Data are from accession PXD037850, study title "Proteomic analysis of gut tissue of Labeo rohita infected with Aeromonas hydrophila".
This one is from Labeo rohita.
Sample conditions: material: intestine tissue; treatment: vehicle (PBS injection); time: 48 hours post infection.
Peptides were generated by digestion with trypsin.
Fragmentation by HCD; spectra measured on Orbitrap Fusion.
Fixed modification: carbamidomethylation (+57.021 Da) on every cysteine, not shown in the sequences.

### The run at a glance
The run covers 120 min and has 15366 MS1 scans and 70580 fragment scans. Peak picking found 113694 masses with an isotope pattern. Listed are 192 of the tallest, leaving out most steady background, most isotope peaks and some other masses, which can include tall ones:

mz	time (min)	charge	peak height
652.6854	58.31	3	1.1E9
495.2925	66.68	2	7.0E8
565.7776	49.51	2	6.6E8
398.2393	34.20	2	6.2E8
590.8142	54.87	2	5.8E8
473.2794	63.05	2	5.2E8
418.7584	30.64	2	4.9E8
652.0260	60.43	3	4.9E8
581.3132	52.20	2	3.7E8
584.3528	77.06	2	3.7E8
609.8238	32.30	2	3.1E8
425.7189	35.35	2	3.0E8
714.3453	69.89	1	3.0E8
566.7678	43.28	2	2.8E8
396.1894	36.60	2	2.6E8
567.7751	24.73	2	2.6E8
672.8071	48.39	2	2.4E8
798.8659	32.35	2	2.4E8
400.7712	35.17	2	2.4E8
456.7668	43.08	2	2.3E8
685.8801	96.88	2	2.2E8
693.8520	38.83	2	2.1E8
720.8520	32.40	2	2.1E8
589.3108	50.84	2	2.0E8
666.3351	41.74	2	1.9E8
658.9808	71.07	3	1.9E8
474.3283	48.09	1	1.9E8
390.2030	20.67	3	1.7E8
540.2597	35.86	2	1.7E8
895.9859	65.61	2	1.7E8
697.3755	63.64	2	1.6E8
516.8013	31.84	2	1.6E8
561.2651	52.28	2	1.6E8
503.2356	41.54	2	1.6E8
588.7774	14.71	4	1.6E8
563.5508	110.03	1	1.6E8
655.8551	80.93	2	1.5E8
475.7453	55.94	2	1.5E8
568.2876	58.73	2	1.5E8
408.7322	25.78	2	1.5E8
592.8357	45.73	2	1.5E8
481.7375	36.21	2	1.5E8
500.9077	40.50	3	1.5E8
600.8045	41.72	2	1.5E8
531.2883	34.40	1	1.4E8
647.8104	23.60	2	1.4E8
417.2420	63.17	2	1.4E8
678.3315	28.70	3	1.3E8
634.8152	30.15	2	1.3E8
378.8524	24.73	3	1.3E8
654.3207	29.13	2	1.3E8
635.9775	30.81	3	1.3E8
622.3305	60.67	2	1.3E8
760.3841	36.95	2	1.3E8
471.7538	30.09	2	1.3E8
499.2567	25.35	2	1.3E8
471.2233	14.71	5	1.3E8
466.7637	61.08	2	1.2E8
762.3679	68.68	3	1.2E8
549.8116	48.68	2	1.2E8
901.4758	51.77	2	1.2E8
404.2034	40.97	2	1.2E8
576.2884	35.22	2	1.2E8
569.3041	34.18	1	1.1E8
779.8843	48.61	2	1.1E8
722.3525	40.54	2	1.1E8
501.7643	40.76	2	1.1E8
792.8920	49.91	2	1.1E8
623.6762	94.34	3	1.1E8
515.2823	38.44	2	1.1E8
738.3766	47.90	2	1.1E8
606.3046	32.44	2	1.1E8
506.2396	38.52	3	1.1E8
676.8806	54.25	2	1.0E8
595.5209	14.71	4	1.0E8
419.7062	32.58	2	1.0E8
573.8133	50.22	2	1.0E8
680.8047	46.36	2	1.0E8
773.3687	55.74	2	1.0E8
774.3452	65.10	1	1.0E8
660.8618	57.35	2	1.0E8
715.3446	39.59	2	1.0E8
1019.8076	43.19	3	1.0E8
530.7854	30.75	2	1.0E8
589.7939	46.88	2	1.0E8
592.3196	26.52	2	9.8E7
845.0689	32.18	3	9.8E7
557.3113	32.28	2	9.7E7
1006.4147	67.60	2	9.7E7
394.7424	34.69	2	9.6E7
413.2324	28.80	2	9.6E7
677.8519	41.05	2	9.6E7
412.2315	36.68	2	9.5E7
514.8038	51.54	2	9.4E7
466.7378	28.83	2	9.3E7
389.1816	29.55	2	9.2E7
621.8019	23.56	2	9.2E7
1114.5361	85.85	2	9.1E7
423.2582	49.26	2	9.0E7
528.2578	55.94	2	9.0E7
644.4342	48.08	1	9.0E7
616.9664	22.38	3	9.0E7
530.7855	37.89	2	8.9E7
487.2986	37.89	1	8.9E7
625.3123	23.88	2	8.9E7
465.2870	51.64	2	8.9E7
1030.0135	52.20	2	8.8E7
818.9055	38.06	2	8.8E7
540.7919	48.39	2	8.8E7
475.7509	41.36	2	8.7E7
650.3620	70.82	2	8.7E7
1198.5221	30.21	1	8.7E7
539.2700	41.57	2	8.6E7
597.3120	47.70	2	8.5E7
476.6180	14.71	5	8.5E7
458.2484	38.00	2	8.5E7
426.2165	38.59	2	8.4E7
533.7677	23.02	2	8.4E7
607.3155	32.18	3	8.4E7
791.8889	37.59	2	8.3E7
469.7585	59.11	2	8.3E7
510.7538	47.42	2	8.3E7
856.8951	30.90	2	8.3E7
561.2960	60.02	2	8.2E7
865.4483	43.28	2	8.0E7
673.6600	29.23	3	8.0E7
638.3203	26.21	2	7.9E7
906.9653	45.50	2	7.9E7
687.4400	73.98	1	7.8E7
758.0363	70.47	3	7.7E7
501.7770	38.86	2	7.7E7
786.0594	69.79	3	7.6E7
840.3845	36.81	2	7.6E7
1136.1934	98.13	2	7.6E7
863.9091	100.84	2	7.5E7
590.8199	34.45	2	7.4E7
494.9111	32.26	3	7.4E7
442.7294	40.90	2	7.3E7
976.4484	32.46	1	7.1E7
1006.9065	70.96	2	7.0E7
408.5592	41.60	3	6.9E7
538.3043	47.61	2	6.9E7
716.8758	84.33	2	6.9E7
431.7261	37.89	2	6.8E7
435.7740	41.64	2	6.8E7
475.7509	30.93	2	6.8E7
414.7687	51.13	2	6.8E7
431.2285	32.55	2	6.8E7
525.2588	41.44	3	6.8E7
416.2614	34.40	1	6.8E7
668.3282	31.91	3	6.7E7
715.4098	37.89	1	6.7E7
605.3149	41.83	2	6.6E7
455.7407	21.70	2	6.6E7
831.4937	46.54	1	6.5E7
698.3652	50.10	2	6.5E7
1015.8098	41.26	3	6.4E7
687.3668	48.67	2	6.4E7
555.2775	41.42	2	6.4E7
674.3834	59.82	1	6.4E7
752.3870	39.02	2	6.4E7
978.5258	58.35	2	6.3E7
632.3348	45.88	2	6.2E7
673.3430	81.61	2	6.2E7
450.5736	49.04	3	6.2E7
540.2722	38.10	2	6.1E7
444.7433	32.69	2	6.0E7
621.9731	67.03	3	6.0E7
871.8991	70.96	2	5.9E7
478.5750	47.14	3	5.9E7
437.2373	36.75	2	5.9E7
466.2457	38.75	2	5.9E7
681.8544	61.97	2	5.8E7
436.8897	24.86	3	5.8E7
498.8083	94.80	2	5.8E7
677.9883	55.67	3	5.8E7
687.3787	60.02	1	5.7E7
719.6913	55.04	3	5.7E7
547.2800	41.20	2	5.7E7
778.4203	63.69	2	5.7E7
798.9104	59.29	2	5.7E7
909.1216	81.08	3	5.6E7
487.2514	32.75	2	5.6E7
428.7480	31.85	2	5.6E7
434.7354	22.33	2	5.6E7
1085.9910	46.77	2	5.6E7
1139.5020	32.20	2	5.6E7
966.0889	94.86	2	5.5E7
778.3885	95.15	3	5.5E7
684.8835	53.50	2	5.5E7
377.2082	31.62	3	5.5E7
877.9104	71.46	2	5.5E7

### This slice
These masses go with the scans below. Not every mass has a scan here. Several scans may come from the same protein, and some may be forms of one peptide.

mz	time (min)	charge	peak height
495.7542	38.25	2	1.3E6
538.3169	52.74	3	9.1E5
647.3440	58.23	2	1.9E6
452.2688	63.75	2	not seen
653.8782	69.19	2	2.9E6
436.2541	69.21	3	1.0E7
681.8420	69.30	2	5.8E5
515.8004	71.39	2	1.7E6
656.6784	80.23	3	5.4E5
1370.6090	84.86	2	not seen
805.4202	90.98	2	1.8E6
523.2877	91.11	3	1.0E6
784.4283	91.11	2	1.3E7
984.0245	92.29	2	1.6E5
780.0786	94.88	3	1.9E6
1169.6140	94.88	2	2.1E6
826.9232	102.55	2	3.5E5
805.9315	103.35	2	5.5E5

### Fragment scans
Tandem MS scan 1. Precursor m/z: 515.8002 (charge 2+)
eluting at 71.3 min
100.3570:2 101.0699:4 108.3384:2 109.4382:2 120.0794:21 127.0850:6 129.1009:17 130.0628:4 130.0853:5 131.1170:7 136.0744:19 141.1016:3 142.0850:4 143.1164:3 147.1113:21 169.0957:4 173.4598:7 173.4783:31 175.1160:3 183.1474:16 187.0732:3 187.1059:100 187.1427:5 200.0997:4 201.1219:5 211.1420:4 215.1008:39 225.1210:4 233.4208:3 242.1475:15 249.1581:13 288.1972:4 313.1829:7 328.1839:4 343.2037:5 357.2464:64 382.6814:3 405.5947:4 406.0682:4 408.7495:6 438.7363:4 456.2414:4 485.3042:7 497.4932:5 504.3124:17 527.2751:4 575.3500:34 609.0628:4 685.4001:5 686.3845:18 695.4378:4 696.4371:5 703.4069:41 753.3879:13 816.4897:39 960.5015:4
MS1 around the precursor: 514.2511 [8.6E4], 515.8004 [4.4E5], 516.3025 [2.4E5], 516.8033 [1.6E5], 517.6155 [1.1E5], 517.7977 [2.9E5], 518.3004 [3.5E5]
Peak labels:
101.0699,imm Q
120.0794,imm F
129.1009,y1-18
130.0853,y1-17
147.1113,y1
183.1474,PI-28 internal
187.1059,a2
200.0997,QA internal
211.1420,PI internal
215.1008,b2
242.1475,IQ internal
313.1829,IQA internal
328.1839,b3
357.2464,y3
408.7495,y7(2+)
456.2414,b4
504.3124,y4
527.2751,b5
575.3500,y5
686.3845,y6-17
703.4069,y6
753.3879,b7-18
816.4897,y7
Peptide: DVIQAFPIK (confidence 0.99)

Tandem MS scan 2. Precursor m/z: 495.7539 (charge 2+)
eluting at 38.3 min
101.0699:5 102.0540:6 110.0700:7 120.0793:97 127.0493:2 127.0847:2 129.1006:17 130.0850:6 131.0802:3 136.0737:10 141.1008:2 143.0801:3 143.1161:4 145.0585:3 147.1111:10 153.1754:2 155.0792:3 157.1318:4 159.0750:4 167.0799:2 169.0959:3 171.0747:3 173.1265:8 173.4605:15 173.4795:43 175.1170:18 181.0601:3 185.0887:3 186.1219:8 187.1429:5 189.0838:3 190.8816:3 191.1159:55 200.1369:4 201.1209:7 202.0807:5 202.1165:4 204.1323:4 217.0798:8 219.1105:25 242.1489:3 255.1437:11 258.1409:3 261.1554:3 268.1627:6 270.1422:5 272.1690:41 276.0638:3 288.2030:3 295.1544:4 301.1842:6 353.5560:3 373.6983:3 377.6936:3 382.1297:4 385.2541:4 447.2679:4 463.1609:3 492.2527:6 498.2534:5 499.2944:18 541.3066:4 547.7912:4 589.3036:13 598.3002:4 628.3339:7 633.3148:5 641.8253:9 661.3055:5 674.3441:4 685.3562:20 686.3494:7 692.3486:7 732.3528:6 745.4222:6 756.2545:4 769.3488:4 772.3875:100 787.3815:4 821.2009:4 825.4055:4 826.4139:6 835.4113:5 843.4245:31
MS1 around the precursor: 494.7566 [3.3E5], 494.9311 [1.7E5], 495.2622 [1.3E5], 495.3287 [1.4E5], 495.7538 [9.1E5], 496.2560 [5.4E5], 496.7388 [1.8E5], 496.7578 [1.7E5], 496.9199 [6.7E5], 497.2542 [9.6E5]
Peak labels:
102.0540,imm E
120.0793,imm F
127.0493,SG-18 internal
131.0802,AS-28 internal
145.0585,SG internal
159.0750,AS internal
175.1170,y1
191.1159,a2
219.1105,b2
255.1437,y2-17
272.1690,y2
377.6936,y7-18(2+)
385.2541,y3
499.2944,y4
628.3339,y5
685.3562,y6
772.3875,y7
825.4055,y8-18
843.4245,y8
Peptide: FASGENLPR (confidence 0.99)

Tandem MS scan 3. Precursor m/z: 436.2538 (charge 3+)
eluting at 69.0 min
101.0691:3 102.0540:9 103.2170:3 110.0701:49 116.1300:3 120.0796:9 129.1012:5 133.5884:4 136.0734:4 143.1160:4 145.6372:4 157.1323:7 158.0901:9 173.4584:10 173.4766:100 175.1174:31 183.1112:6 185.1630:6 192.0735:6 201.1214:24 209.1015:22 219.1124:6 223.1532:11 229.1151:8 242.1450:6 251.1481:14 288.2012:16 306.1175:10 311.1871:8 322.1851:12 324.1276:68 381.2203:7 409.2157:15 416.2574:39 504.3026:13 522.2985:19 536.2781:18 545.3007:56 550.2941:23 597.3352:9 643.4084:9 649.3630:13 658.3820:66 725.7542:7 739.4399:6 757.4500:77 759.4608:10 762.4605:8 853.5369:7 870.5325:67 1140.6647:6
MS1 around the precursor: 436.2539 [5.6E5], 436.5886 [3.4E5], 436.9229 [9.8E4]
Peak labels:
101.0691,imm Q
102.0540,imm E
110.0701,imm H
158.0901,y1-17
175.1174,y1
201.1214,a2
209.1015,AH internal
219.1124,b4(2+)
223.1532,HL-28 internal
229.1151,b2
251.1481,HL internal
288.2012,y2
322.1851,AHL internal
324.1276,DAH internal
416.2574,y3
504.3026,y8(2+)
522.2985,a5
545.3007,y4
550.2941,b5
597.3352,y10(2+)
649.3630,b6
658.3820,y5
739.4399,y6-18
757.4500,y6
870.5325,y7
Peptide: IDAHLVLEQLR (confidence 0.99)

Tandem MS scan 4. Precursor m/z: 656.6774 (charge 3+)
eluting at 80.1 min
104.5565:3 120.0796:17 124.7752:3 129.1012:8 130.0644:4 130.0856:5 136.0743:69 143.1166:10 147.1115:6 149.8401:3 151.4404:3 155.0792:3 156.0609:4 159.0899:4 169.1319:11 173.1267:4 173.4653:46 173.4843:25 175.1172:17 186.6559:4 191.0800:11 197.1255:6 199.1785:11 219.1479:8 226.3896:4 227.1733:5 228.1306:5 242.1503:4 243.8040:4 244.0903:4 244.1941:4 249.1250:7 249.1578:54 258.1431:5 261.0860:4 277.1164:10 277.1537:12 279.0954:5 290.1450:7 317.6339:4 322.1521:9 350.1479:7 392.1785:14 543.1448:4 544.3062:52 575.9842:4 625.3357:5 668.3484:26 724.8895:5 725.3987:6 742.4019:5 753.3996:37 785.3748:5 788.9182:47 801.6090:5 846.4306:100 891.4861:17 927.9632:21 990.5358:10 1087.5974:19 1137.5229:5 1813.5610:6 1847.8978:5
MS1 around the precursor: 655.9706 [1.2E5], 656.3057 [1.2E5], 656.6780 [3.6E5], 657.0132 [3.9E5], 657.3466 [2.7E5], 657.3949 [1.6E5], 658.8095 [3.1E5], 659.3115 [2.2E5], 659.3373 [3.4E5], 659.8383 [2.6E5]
Peak labels:
120.0796,imm F
136.0743,imm Y
175.1172,y1
199.1785,LL-28 internal
227.1733,LL internal
228.1306,LN internal
244.0903,DAG internal
249.1578,a2
258.1431,GIS internal
277.1537,b2
279.0954,YD internal
290.1450,y2
392.1785,b3
668.3484,y11(2+)
724.8895,y12(2+)
753.3996,y13(2+)
788.9182,y14(2+)
846.4306,y15(2+)
927.9632,y16(2+)
Peptide: LYDAGISSVFLLNREDR (confidence 0.99)

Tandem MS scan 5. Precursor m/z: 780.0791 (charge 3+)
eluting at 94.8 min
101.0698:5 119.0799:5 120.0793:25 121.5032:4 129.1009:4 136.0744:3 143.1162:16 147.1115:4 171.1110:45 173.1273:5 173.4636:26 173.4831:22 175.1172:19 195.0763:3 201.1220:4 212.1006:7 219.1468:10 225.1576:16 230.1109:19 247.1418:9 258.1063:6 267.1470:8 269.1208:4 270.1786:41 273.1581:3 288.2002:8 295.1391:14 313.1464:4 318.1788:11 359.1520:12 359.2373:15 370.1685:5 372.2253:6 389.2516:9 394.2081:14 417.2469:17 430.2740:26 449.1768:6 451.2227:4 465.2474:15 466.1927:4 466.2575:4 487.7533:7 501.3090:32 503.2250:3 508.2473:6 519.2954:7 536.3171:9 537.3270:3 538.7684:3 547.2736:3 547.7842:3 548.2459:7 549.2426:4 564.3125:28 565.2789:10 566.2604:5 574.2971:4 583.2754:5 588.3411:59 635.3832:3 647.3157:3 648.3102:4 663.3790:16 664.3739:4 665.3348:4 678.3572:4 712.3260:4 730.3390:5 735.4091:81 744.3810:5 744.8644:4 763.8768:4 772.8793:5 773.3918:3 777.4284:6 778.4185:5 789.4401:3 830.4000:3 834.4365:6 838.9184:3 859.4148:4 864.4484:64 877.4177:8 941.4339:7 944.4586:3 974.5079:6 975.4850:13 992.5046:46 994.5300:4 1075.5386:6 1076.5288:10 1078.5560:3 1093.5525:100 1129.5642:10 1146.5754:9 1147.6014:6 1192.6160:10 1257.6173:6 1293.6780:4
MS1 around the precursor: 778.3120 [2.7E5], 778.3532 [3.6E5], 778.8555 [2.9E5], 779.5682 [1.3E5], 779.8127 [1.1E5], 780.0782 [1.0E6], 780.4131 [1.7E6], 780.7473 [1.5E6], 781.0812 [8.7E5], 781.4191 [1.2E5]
Peak labels:
101.0698,imm Q
120.0793,imm F
143.1162,a2
171.1110,b2
173.1273,TV-28 internal
175.1172,y1
201.1220,TV internal
212.1006,PN internal
219.1468,VF-28 internal
230.1109,TQ internal
247.1418,VF internal
258.1063,QE internal
267.1470,FF-28 internal
269.1208,NGP internal
270.1786,b3
288.2002,y2
295.1391,FF internal
313.1464,PNT internal
318.1788,AVF internal
359.1520,TQE internal
359.2373,y3
370.1685,GPNT internal
389.2516,a4
394.2081,VFF internal
417.2469,b4
430.2740,y4
465.2474,AVFF internal
487.7533,y9-18(2+)
501.3090,y5
508.2473,FFVN internal
536.3171,a5
538.7684,y10-17(2+)
564.3125,b5
588.3411,y6
635.3832,a6
663.3790,b6
735.4091,y7
772.8793,y15-17(2+)
777.4284,b7
834.4365,b8
864.4484,y8
975.4850,y9-17
992.5046,y9
1075.5386,y10-18
1076.5288,y10-17
1093.5525,y10
1129.5642,b11-17
1146.5754,b11
1192.6160,y11
1293.6780,y12
Peptide: VAVFFVNGPNTVTQEFSAAALR (confidence 0.99)

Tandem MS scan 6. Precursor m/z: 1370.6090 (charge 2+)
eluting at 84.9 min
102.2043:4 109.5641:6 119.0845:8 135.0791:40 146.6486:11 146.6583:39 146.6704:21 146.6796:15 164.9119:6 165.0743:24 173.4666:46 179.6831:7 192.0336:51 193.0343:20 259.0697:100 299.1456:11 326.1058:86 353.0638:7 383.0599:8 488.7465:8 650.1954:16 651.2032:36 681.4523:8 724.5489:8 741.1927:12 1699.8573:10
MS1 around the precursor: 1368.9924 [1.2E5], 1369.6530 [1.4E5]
Peak labels: -
Peptide: none found

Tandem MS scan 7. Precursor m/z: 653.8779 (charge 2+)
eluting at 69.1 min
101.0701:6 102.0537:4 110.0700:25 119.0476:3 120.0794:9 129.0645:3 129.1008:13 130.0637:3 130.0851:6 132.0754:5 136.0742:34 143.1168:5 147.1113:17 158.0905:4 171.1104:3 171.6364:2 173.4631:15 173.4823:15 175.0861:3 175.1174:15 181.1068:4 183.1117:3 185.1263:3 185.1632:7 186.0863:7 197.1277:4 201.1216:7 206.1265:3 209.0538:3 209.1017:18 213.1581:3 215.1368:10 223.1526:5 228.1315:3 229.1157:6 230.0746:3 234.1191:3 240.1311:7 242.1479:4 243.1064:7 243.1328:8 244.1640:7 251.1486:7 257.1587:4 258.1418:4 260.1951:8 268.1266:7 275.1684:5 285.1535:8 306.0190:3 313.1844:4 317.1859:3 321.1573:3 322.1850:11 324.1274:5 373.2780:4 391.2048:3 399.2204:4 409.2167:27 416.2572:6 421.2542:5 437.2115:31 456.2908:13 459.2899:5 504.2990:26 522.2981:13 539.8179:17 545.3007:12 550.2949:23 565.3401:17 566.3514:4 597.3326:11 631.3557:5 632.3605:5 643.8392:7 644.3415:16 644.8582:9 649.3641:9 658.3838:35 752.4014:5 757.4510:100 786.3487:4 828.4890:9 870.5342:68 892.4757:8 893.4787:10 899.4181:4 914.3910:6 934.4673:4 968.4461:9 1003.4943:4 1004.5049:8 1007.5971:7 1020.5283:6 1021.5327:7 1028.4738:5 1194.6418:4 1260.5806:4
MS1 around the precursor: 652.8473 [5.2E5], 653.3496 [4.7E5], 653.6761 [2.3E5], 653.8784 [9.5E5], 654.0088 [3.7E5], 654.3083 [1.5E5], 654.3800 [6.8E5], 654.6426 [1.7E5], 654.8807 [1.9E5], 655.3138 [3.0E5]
The same neutral mass as scan 3, in a different charge state and at about the same time. The peaks in common include that scan's y1, y3, y4, y5, y6, y7, y8(2+) and y10(2+).
Peak labels:
101.0701,imm Q
102.0537,imm E
110.0700,imm H
158.0905,y1-17
175.1174,y1
181.1068,AH-28 internal
185.1632,LV-28 internal
201.1216,a2
209.1017,AH internal
213.1581,LV internal
215.1368,LE-28 internal
223.1526,HL-28 internal
229.1157,b2
242.1479,QL internal
243.1328,LE internal
251.1486,HL internal
322.1850,AHL internal
324.1274,DAH internal
409.2167,a4
416.2572,y3
421.2542,AHLV internal
437.2115,b4
504.2990,y8(2+)
522.2981,a5
539.8179,y9(2+)
545.3007,y4
550.2949,b5
597.3326,y10(2+)
631.3557,b6-18
649.3641,b6
658.3838,y5
757.4510,y6
870.5342,y7
1007.5971,y8
Peptide: IDAHLVLEQLR (confidence 0.99)

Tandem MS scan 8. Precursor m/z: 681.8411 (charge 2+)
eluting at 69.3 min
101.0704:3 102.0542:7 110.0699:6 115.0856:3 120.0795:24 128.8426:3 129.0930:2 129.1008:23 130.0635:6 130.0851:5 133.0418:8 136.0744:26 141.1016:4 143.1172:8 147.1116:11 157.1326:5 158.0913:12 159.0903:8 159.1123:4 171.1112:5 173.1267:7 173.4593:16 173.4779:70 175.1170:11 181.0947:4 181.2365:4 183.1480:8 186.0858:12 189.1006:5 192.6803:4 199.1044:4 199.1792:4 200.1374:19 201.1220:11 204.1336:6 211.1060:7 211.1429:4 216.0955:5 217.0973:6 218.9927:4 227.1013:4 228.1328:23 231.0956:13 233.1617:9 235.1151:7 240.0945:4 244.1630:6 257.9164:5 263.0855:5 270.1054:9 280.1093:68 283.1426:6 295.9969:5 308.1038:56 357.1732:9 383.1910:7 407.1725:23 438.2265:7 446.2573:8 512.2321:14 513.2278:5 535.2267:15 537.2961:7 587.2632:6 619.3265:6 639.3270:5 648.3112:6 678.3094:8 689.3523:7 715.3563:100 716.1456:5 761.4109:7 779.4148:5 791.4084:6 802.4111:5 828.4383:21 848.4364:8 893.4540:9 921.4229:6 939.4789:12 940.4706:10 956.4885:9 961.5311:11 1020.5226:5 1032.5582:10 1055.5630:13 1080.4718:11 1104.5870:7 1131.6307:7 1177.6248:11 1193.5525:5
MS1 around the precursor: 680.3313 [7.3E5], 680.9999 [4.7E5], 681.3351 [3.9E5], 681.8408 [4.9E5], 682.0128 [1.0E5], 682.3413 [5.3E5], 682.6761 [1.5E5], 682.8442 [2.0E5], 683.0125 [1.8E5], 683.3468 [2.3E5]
Peak labels:
101.0704,imm Q
102.0542,imm E
120.0795,imm F
129.1008,y1-18
130.0851,y1-17
133.0418,a1
147.1116,y1
204.1336,y2
270.1054,PGD internal
280.1093,a2
308.1038,b2
383.1910,IPGD internal
407.1725,b3
446.2573,y4
512.2321,PGDIE internal
535.2267,b4
648.3112,b5
715.3563,y7
828.4383,y8
939.4789,y9-17
956.4885,y9
1055.5630,y10
Peptide: CFVQIPGDIEGK (confidence 0.99)

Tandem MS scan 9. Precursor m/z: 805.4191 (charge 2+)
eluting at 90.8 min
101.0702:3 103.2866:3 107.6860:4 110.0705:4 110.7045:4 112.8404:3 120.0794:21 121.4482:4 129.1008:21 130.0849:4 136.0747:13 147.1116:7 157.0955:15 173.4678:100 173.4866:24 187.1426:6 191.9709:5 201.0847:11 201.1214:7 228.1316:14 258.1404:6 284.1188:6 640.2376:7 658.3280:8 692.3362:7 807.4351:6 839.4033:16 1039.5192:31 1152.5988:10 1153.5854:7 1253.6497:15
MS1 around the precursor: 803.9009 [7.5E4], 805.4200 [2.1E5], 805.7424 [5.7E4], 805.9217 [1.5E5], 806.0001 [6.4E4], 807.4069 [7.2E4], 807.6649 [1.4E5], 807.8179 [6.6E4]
Peak labels:
120.0794,imm F
129.1008,a2
130.0849,y1-17
147.1116,y1
157.0955,b2
201.0847,AE internal
201.1214,LS internal
228.1316,b3
258.1404,y2-18
658.3280,b7
692.3362,y6
839.4033,y7
1039.5192,y9
1152.5988,y10
1253.6497,y11
Peptide: GVAETLSIFDLTSEK (confidence 0.99)

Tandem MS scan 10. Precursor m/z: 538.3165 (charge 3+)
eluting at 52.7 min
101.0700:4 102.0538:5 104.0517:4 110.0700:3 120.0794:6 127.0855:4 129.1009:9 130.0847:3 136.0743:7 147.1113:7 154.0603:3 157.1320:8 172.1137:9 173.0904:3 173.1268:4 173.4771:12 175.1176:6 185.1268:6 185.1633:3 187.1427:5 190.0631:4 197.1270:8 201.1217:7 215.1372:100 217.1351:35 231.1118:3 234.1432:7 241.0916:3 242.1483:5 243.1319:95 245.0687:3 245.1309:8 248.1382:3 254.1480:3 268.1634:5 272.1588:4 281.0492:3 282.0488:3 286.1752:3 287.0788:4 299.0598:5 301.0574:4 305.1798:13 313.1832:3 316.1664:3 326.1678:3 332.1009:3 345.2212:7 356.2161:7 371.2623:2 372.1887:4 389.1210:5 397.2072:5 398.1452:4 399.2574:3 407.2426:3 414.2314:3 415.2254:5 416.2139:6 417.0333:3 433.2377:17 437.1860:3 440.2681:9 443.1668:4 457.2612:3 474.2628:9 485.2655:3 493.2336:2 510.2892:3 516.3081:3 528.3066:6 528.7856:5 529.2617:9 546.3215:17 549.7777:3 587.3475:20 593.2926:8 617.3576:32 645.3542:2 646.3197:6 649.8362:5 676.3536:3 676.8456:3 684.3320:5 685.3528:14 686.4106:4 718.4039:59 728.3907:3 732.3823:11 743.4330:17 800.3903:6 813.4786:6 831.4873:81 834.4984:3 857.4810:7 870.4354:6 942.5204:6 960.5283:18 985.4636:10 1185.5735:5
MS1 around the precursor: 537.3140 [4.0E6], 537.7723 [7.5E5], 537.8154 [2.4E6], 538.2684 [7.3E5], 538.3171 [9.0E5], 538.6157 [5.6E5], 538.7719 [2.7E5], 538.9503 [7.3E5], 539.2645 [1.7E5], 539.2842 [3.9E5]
Peak labels: -
Peptide: no confident match
Several fragments fit a peptide of similar m/z: LELTAIQASK, 2+, precursor 537.31. Ions: y1 147.1113, y2 234.1432, b2 243.1319, y3 305.1798, b3 356.2161, y4 433.2377, b5 528.3066, y5 546.3215, y6 617.3576

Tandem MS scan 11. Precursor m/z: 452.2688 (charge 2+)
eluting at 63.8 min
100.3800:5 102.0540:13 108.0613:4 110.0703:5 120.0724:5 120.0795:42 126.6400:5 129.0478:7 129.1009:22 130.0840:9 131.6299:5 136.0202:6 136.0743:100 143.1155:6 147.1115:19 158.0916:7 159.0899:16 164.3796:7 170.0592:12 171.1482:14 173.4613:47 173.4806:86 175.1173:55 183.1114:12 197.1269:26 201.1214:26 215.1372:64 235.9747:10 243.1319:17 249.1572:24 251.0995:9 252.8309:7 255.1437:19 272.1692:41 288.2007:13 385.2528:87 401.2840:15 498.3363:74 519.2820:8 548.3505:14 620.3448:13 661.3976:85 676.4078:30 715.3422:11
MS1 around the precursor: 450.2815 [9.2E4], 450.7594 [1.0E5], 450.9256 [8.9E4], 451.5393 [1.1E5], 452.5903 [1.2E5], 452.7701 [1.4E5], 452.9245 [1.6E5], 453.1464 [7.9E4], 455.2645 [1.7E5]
Peak labels:
102.0540,a1
136.0743,imm Y
158.0916,y1-17
175.1173,y1
215.1372,a2
243.1319,b2
255.1437,y2-17
272.1692,y2
385.2528,y3
498.3363,y4
519.2820,b4
661.3976,y5
Peptide: ELYILPR (confidence 0.50) or EIYLLPR (confidence 0.50)
These differ only by I and L, which have the same mass.

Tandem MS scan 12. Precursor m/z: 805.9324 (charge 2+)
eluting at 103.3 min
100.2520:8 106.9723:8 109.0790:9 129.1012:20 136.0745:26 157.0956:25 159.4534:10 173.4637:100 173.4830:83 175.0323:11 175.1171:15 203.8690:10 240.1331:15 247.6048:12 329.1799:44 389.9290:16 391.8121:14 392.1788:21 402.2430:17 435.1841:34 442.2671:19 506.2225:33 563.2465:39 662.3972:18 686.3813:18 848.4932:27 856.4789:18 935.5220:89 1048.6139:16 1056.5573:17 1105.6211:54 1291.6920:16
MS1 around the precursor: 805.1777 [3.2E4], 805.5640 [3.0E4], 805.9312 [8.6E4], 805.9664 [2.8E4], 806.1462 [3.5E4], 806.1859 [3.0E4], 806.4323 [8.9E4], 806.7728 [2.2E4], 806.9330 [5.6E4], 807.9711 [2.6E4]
Peak labels:
129.1012,a1
136.0745,imm Y
157.0956,b1
175.1171,y1
329.1799,AGIS internal
402.2430,y3
435.1841,b3
506.2225,b4
563.2465,b5
662.3972,y5
848.4932,y7
935.5220,y8
1048.6139,y9
1105.6211,y10
1291.6920,y12
Peptide: (carb)-LYDAGISSVFLLNR (confidence 0.90)

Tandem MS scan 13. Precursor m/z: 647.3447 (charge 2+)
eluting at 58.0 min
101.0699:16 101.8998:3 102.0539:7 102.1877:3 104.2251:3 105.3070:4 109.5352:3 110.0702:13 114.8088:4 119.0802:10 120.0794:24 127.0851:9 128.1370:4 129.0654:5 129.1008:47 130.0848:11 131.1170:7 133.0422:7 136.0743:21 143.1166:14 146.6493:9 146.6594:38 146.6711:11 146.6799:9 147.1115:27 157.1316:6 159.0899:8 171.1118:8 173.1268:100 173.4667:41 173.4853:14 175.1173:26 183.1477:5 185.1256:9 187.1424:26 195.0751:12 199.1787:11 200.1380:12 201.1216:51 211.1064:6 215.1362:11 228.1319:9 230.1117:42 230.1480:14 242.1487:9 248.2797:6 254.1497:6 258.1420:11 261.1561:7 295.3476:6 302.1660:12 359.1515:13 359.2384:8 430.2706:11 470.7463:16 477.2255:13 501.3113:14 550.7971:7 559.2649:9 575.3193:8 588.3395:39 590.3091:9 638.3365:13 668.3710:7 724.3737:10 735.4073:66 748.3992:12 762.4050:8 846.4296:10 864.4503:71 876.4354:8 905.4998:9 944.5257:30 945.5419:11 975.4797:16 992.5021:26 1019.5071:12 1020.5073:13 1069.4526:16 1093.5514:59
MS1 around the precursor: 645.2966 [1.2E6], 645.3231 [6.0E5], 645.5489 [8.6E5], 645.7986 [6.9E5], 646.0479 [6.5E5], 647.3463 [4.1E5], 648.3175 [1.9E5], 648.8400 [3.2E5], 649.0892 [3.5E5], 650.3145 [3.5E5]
Against scan 5, this peptide measures about 1044.54 Da lighter. Recurring here: that scan's y3, y4, y5, y6, y7, y8, y9 and y10.
Peak labels:
101.0699,imm Q
102.0539,imm E
120.0794,imm F
157.1316,AL-28 internal
173.1268,a2
175.1173,y1
185.1256,AL internal
201.1216,b2
230.1117,TQ internal
302.1660,b3
359.1515,TQE internal
359.2384,y3
430.2706,y4
501.3113,y5
559.2649,b5
588.3395,y6
638.3365,precursor-18(2+)
735.4073,y7
846.4296,y8-18
864.4503,y8
975.4797,y9-17
992.5021,y9
1093.5514,y10
Peptide: TVTQEFSAAALR (confidence 0.99)

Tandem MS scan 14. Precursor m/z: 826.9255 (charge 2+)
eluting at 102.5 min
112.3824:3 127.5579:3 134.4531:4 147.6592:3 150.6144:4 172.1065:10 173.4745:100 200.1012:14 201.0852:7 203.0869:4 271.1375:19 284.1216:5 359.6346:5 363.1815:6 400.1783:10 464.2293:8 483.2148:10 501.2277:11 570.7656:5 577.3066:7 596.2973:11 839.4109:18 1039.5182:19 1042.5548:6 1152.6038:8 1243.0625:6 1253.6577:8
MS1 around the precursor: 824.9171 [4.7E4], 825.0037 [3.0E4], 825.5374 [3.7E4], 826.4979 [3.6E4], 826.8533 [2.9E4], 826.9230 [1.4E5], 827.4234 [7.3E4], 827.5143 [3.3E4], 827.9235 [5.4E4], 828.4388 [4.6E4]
Compared with scan 9, this peptide measures about 43.01 Da heavier. Shared peaks include that scan's y7, y9, y10 and y11. Moved by the same mass: that scan's b3 to 271.1375.
Peak labels:
172.1065,a2
200.1012,b2
201.0852,AE internal
271.1375,b3
363.1815,y3
400.1783,b4
464.2293,y4
483.2148,b5-18
501.2277,b5
577.3066,y5
596.2973,b6-18
839.4109,y7
1039.5182,y9
1152.6038,y10
1253.6577,y11
Peptide: (carb)-GVAETLSIFDLTSEK (confidence 0.85)

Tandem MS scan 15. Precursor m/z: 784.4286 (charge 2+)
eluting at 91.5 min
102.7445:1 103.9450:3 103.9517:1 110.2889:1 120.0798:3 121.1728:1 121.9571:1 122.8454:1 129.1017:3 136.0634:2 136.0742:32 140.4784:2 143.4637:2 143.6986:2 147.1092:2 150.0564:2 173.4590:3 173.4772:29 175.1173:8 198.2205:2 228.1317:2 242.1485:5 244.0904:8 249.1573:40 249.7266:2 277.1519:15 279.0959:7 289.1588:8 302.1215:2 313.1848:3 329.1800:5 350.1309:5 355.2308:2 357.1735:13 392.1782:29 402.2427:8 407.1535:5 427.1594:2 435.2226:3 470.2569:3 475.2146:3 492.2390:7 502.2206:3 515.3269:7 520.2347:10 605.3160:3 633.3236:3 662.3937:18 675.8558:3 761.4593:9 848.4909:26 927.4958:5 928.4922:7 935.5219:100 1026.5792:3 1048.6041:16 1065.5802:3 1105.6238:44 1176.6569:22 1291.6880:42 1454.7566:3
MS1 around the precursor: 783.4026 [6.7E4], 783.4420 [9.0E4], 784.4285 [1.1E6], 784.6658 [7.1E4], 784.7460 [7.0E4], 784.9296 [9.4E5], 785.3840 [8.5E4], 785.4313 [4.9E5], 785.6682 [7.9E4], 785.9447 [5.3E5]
Relative to scan 12, this peptide measures about 43.01 Da lighter. Recurring here: that scan's y1, y3, y5, y7, y8, y9, y10 and y12. Shifted by that mass: scan 12's b3 to 392.1782, b5 to 520.2347.
Peak labels:
120.0798,imm F
136.0742,imm Y
175.1173,y1
228.1317,LN internal
242.1485,AGI internal
244.0904,DAG internal
249.1573,a2
277.1519,b2
279.0959,YD internal
289.1588,y2
329.1800,AGIS internal
350.1309,YDA internal
357.1735,DAGI internal
392.1782,b3
402.2427,y3
407.1535,YDAG internal
492.2390,a5
502.2206,b5-18
515.3269,y4
520.2347,b5
633.3236,b6
662.3937,y5
761.4593,y6
848.4909,y7
935.5219,y8
1048.6041,y9
1105.6238,y10
1176.6569,y11
1291.6880,y12
1454.7566,y13
Peptide: LYDAGISSVFLLNR (confidence 0.99)

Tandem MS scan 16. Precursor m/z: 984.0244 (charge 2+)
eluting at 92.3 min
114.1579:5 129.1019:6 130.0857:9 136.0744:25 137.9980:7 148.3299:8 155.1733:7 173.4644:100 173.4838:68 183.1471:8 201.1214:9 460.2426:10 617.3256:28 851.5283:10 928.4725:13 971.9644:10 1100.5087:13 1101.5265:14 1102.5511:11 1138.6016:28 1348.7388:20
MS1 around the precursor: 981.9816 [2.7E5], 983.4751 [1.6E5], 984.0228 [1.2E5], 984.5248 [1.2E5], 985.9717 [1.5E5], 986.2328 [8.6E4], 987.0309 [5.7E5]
Peak labels:
129.1019,y1-18
130.0857,y1-17
201.1214,b2
617.3256,y5
928.4725,y8
1138.6016,y10
1348.7388,y12
Peptide: SLTTSEPIPLPVDPMEIK (confidence 0.90)

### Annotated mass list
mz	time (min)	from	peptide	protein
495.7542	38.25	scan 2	FASGENLPR	Apoptosis inhibitor 5 (A0A498MBP6)
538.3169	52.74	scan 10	no label	-
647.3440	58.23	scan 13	TVTQEFSAAALR	Collagen alpha-3(VI) chain-like protein (A0A498NB91)
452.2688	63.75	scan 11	ELYILPR (I or L uncertain)	SURF1-like protein (A0A498LPK2)
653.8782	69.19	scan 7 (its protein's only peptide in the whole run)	IDAHLVLEQLR	Myosin-11 (A0ABQ8MTJ4) (rests on one peptide)
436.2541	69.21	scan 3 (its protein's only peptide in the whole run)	IDAHLVLEQLR	Myosin-11 (A0ABQ8MTJ4) (rests on one peptide)
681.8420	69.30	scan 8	CFVQIPGDIEGK	Cell surface A33 antigen (A0ABQ8MCZ9)
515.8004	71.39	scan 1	DVIQAFPIK	Cell surface A33 antigen (A0ABQ8MCZ9)
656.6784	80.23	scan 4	LYDAGISSVFLLNREDR	Collagen alpha-3(VI) chain-like protein (A0A498NB91)
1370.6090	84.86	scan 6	no label	-
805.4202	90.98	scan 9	GVAETLSIFDLTSEK	UDP-glucuronosyltransferase 1A1 (A0ABQ8MCU2)
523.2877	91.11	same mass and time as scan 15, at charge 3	LYDAGISSVFLLNR	Collagen alpha-3(VI) chain-like protein (A0A498NB91)
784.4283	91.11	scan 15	LYDAGISSVFLLNR	Collagen alpha-3(VI) chain-like protein (A0A498NB91)
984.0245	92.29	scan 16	SLTTSEPIPLPVDPMEIK	SURF1-like protein (A0A498LPK2)
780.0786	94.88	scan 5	VAVFFVNGPNTVTQEFSAAALR	Collagen alpha-3(VI) chain-like protein (A0A498NB91)
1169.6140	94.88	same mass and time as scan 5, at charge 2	VAVFFVNGPNTVTQEFSAAALR	Collagen alpha-3(VI) chain-like protein (A0A498NB91)
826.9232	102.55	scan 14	(carb)-GVAETLSIFDLTSEK	UDP-glucuronosyltransferase 1A1 (A0ABQ8MCU2)
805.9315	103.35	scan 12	(carb)-LYDAGISSVFLLNR	Collagen alpha-3(VI) chain-like protein (A0A498NB91)

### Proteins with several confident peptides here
- Scans 1 and 8: 2 peptides of Cell surface A33 antigen (H4Q32_008410, A0ABQ8MCZ9). These scans cover residues 105-116 and 170-178 of its 455 residues.
- Scans 4, 5, 12, 13 and 15: 4 peptides of Collagen alpha-3(VI) chain-like protein (ROHU_018803, A0A498NB91). These scans cover residues 4283-4321 of its 4941 residues.
- Scans 11 and 16: 2 peptides of SURF1-like protein (ROHU_030688, A0A498LPK2). These scans cover residues 92-109 and 127-133 of its 288 residues.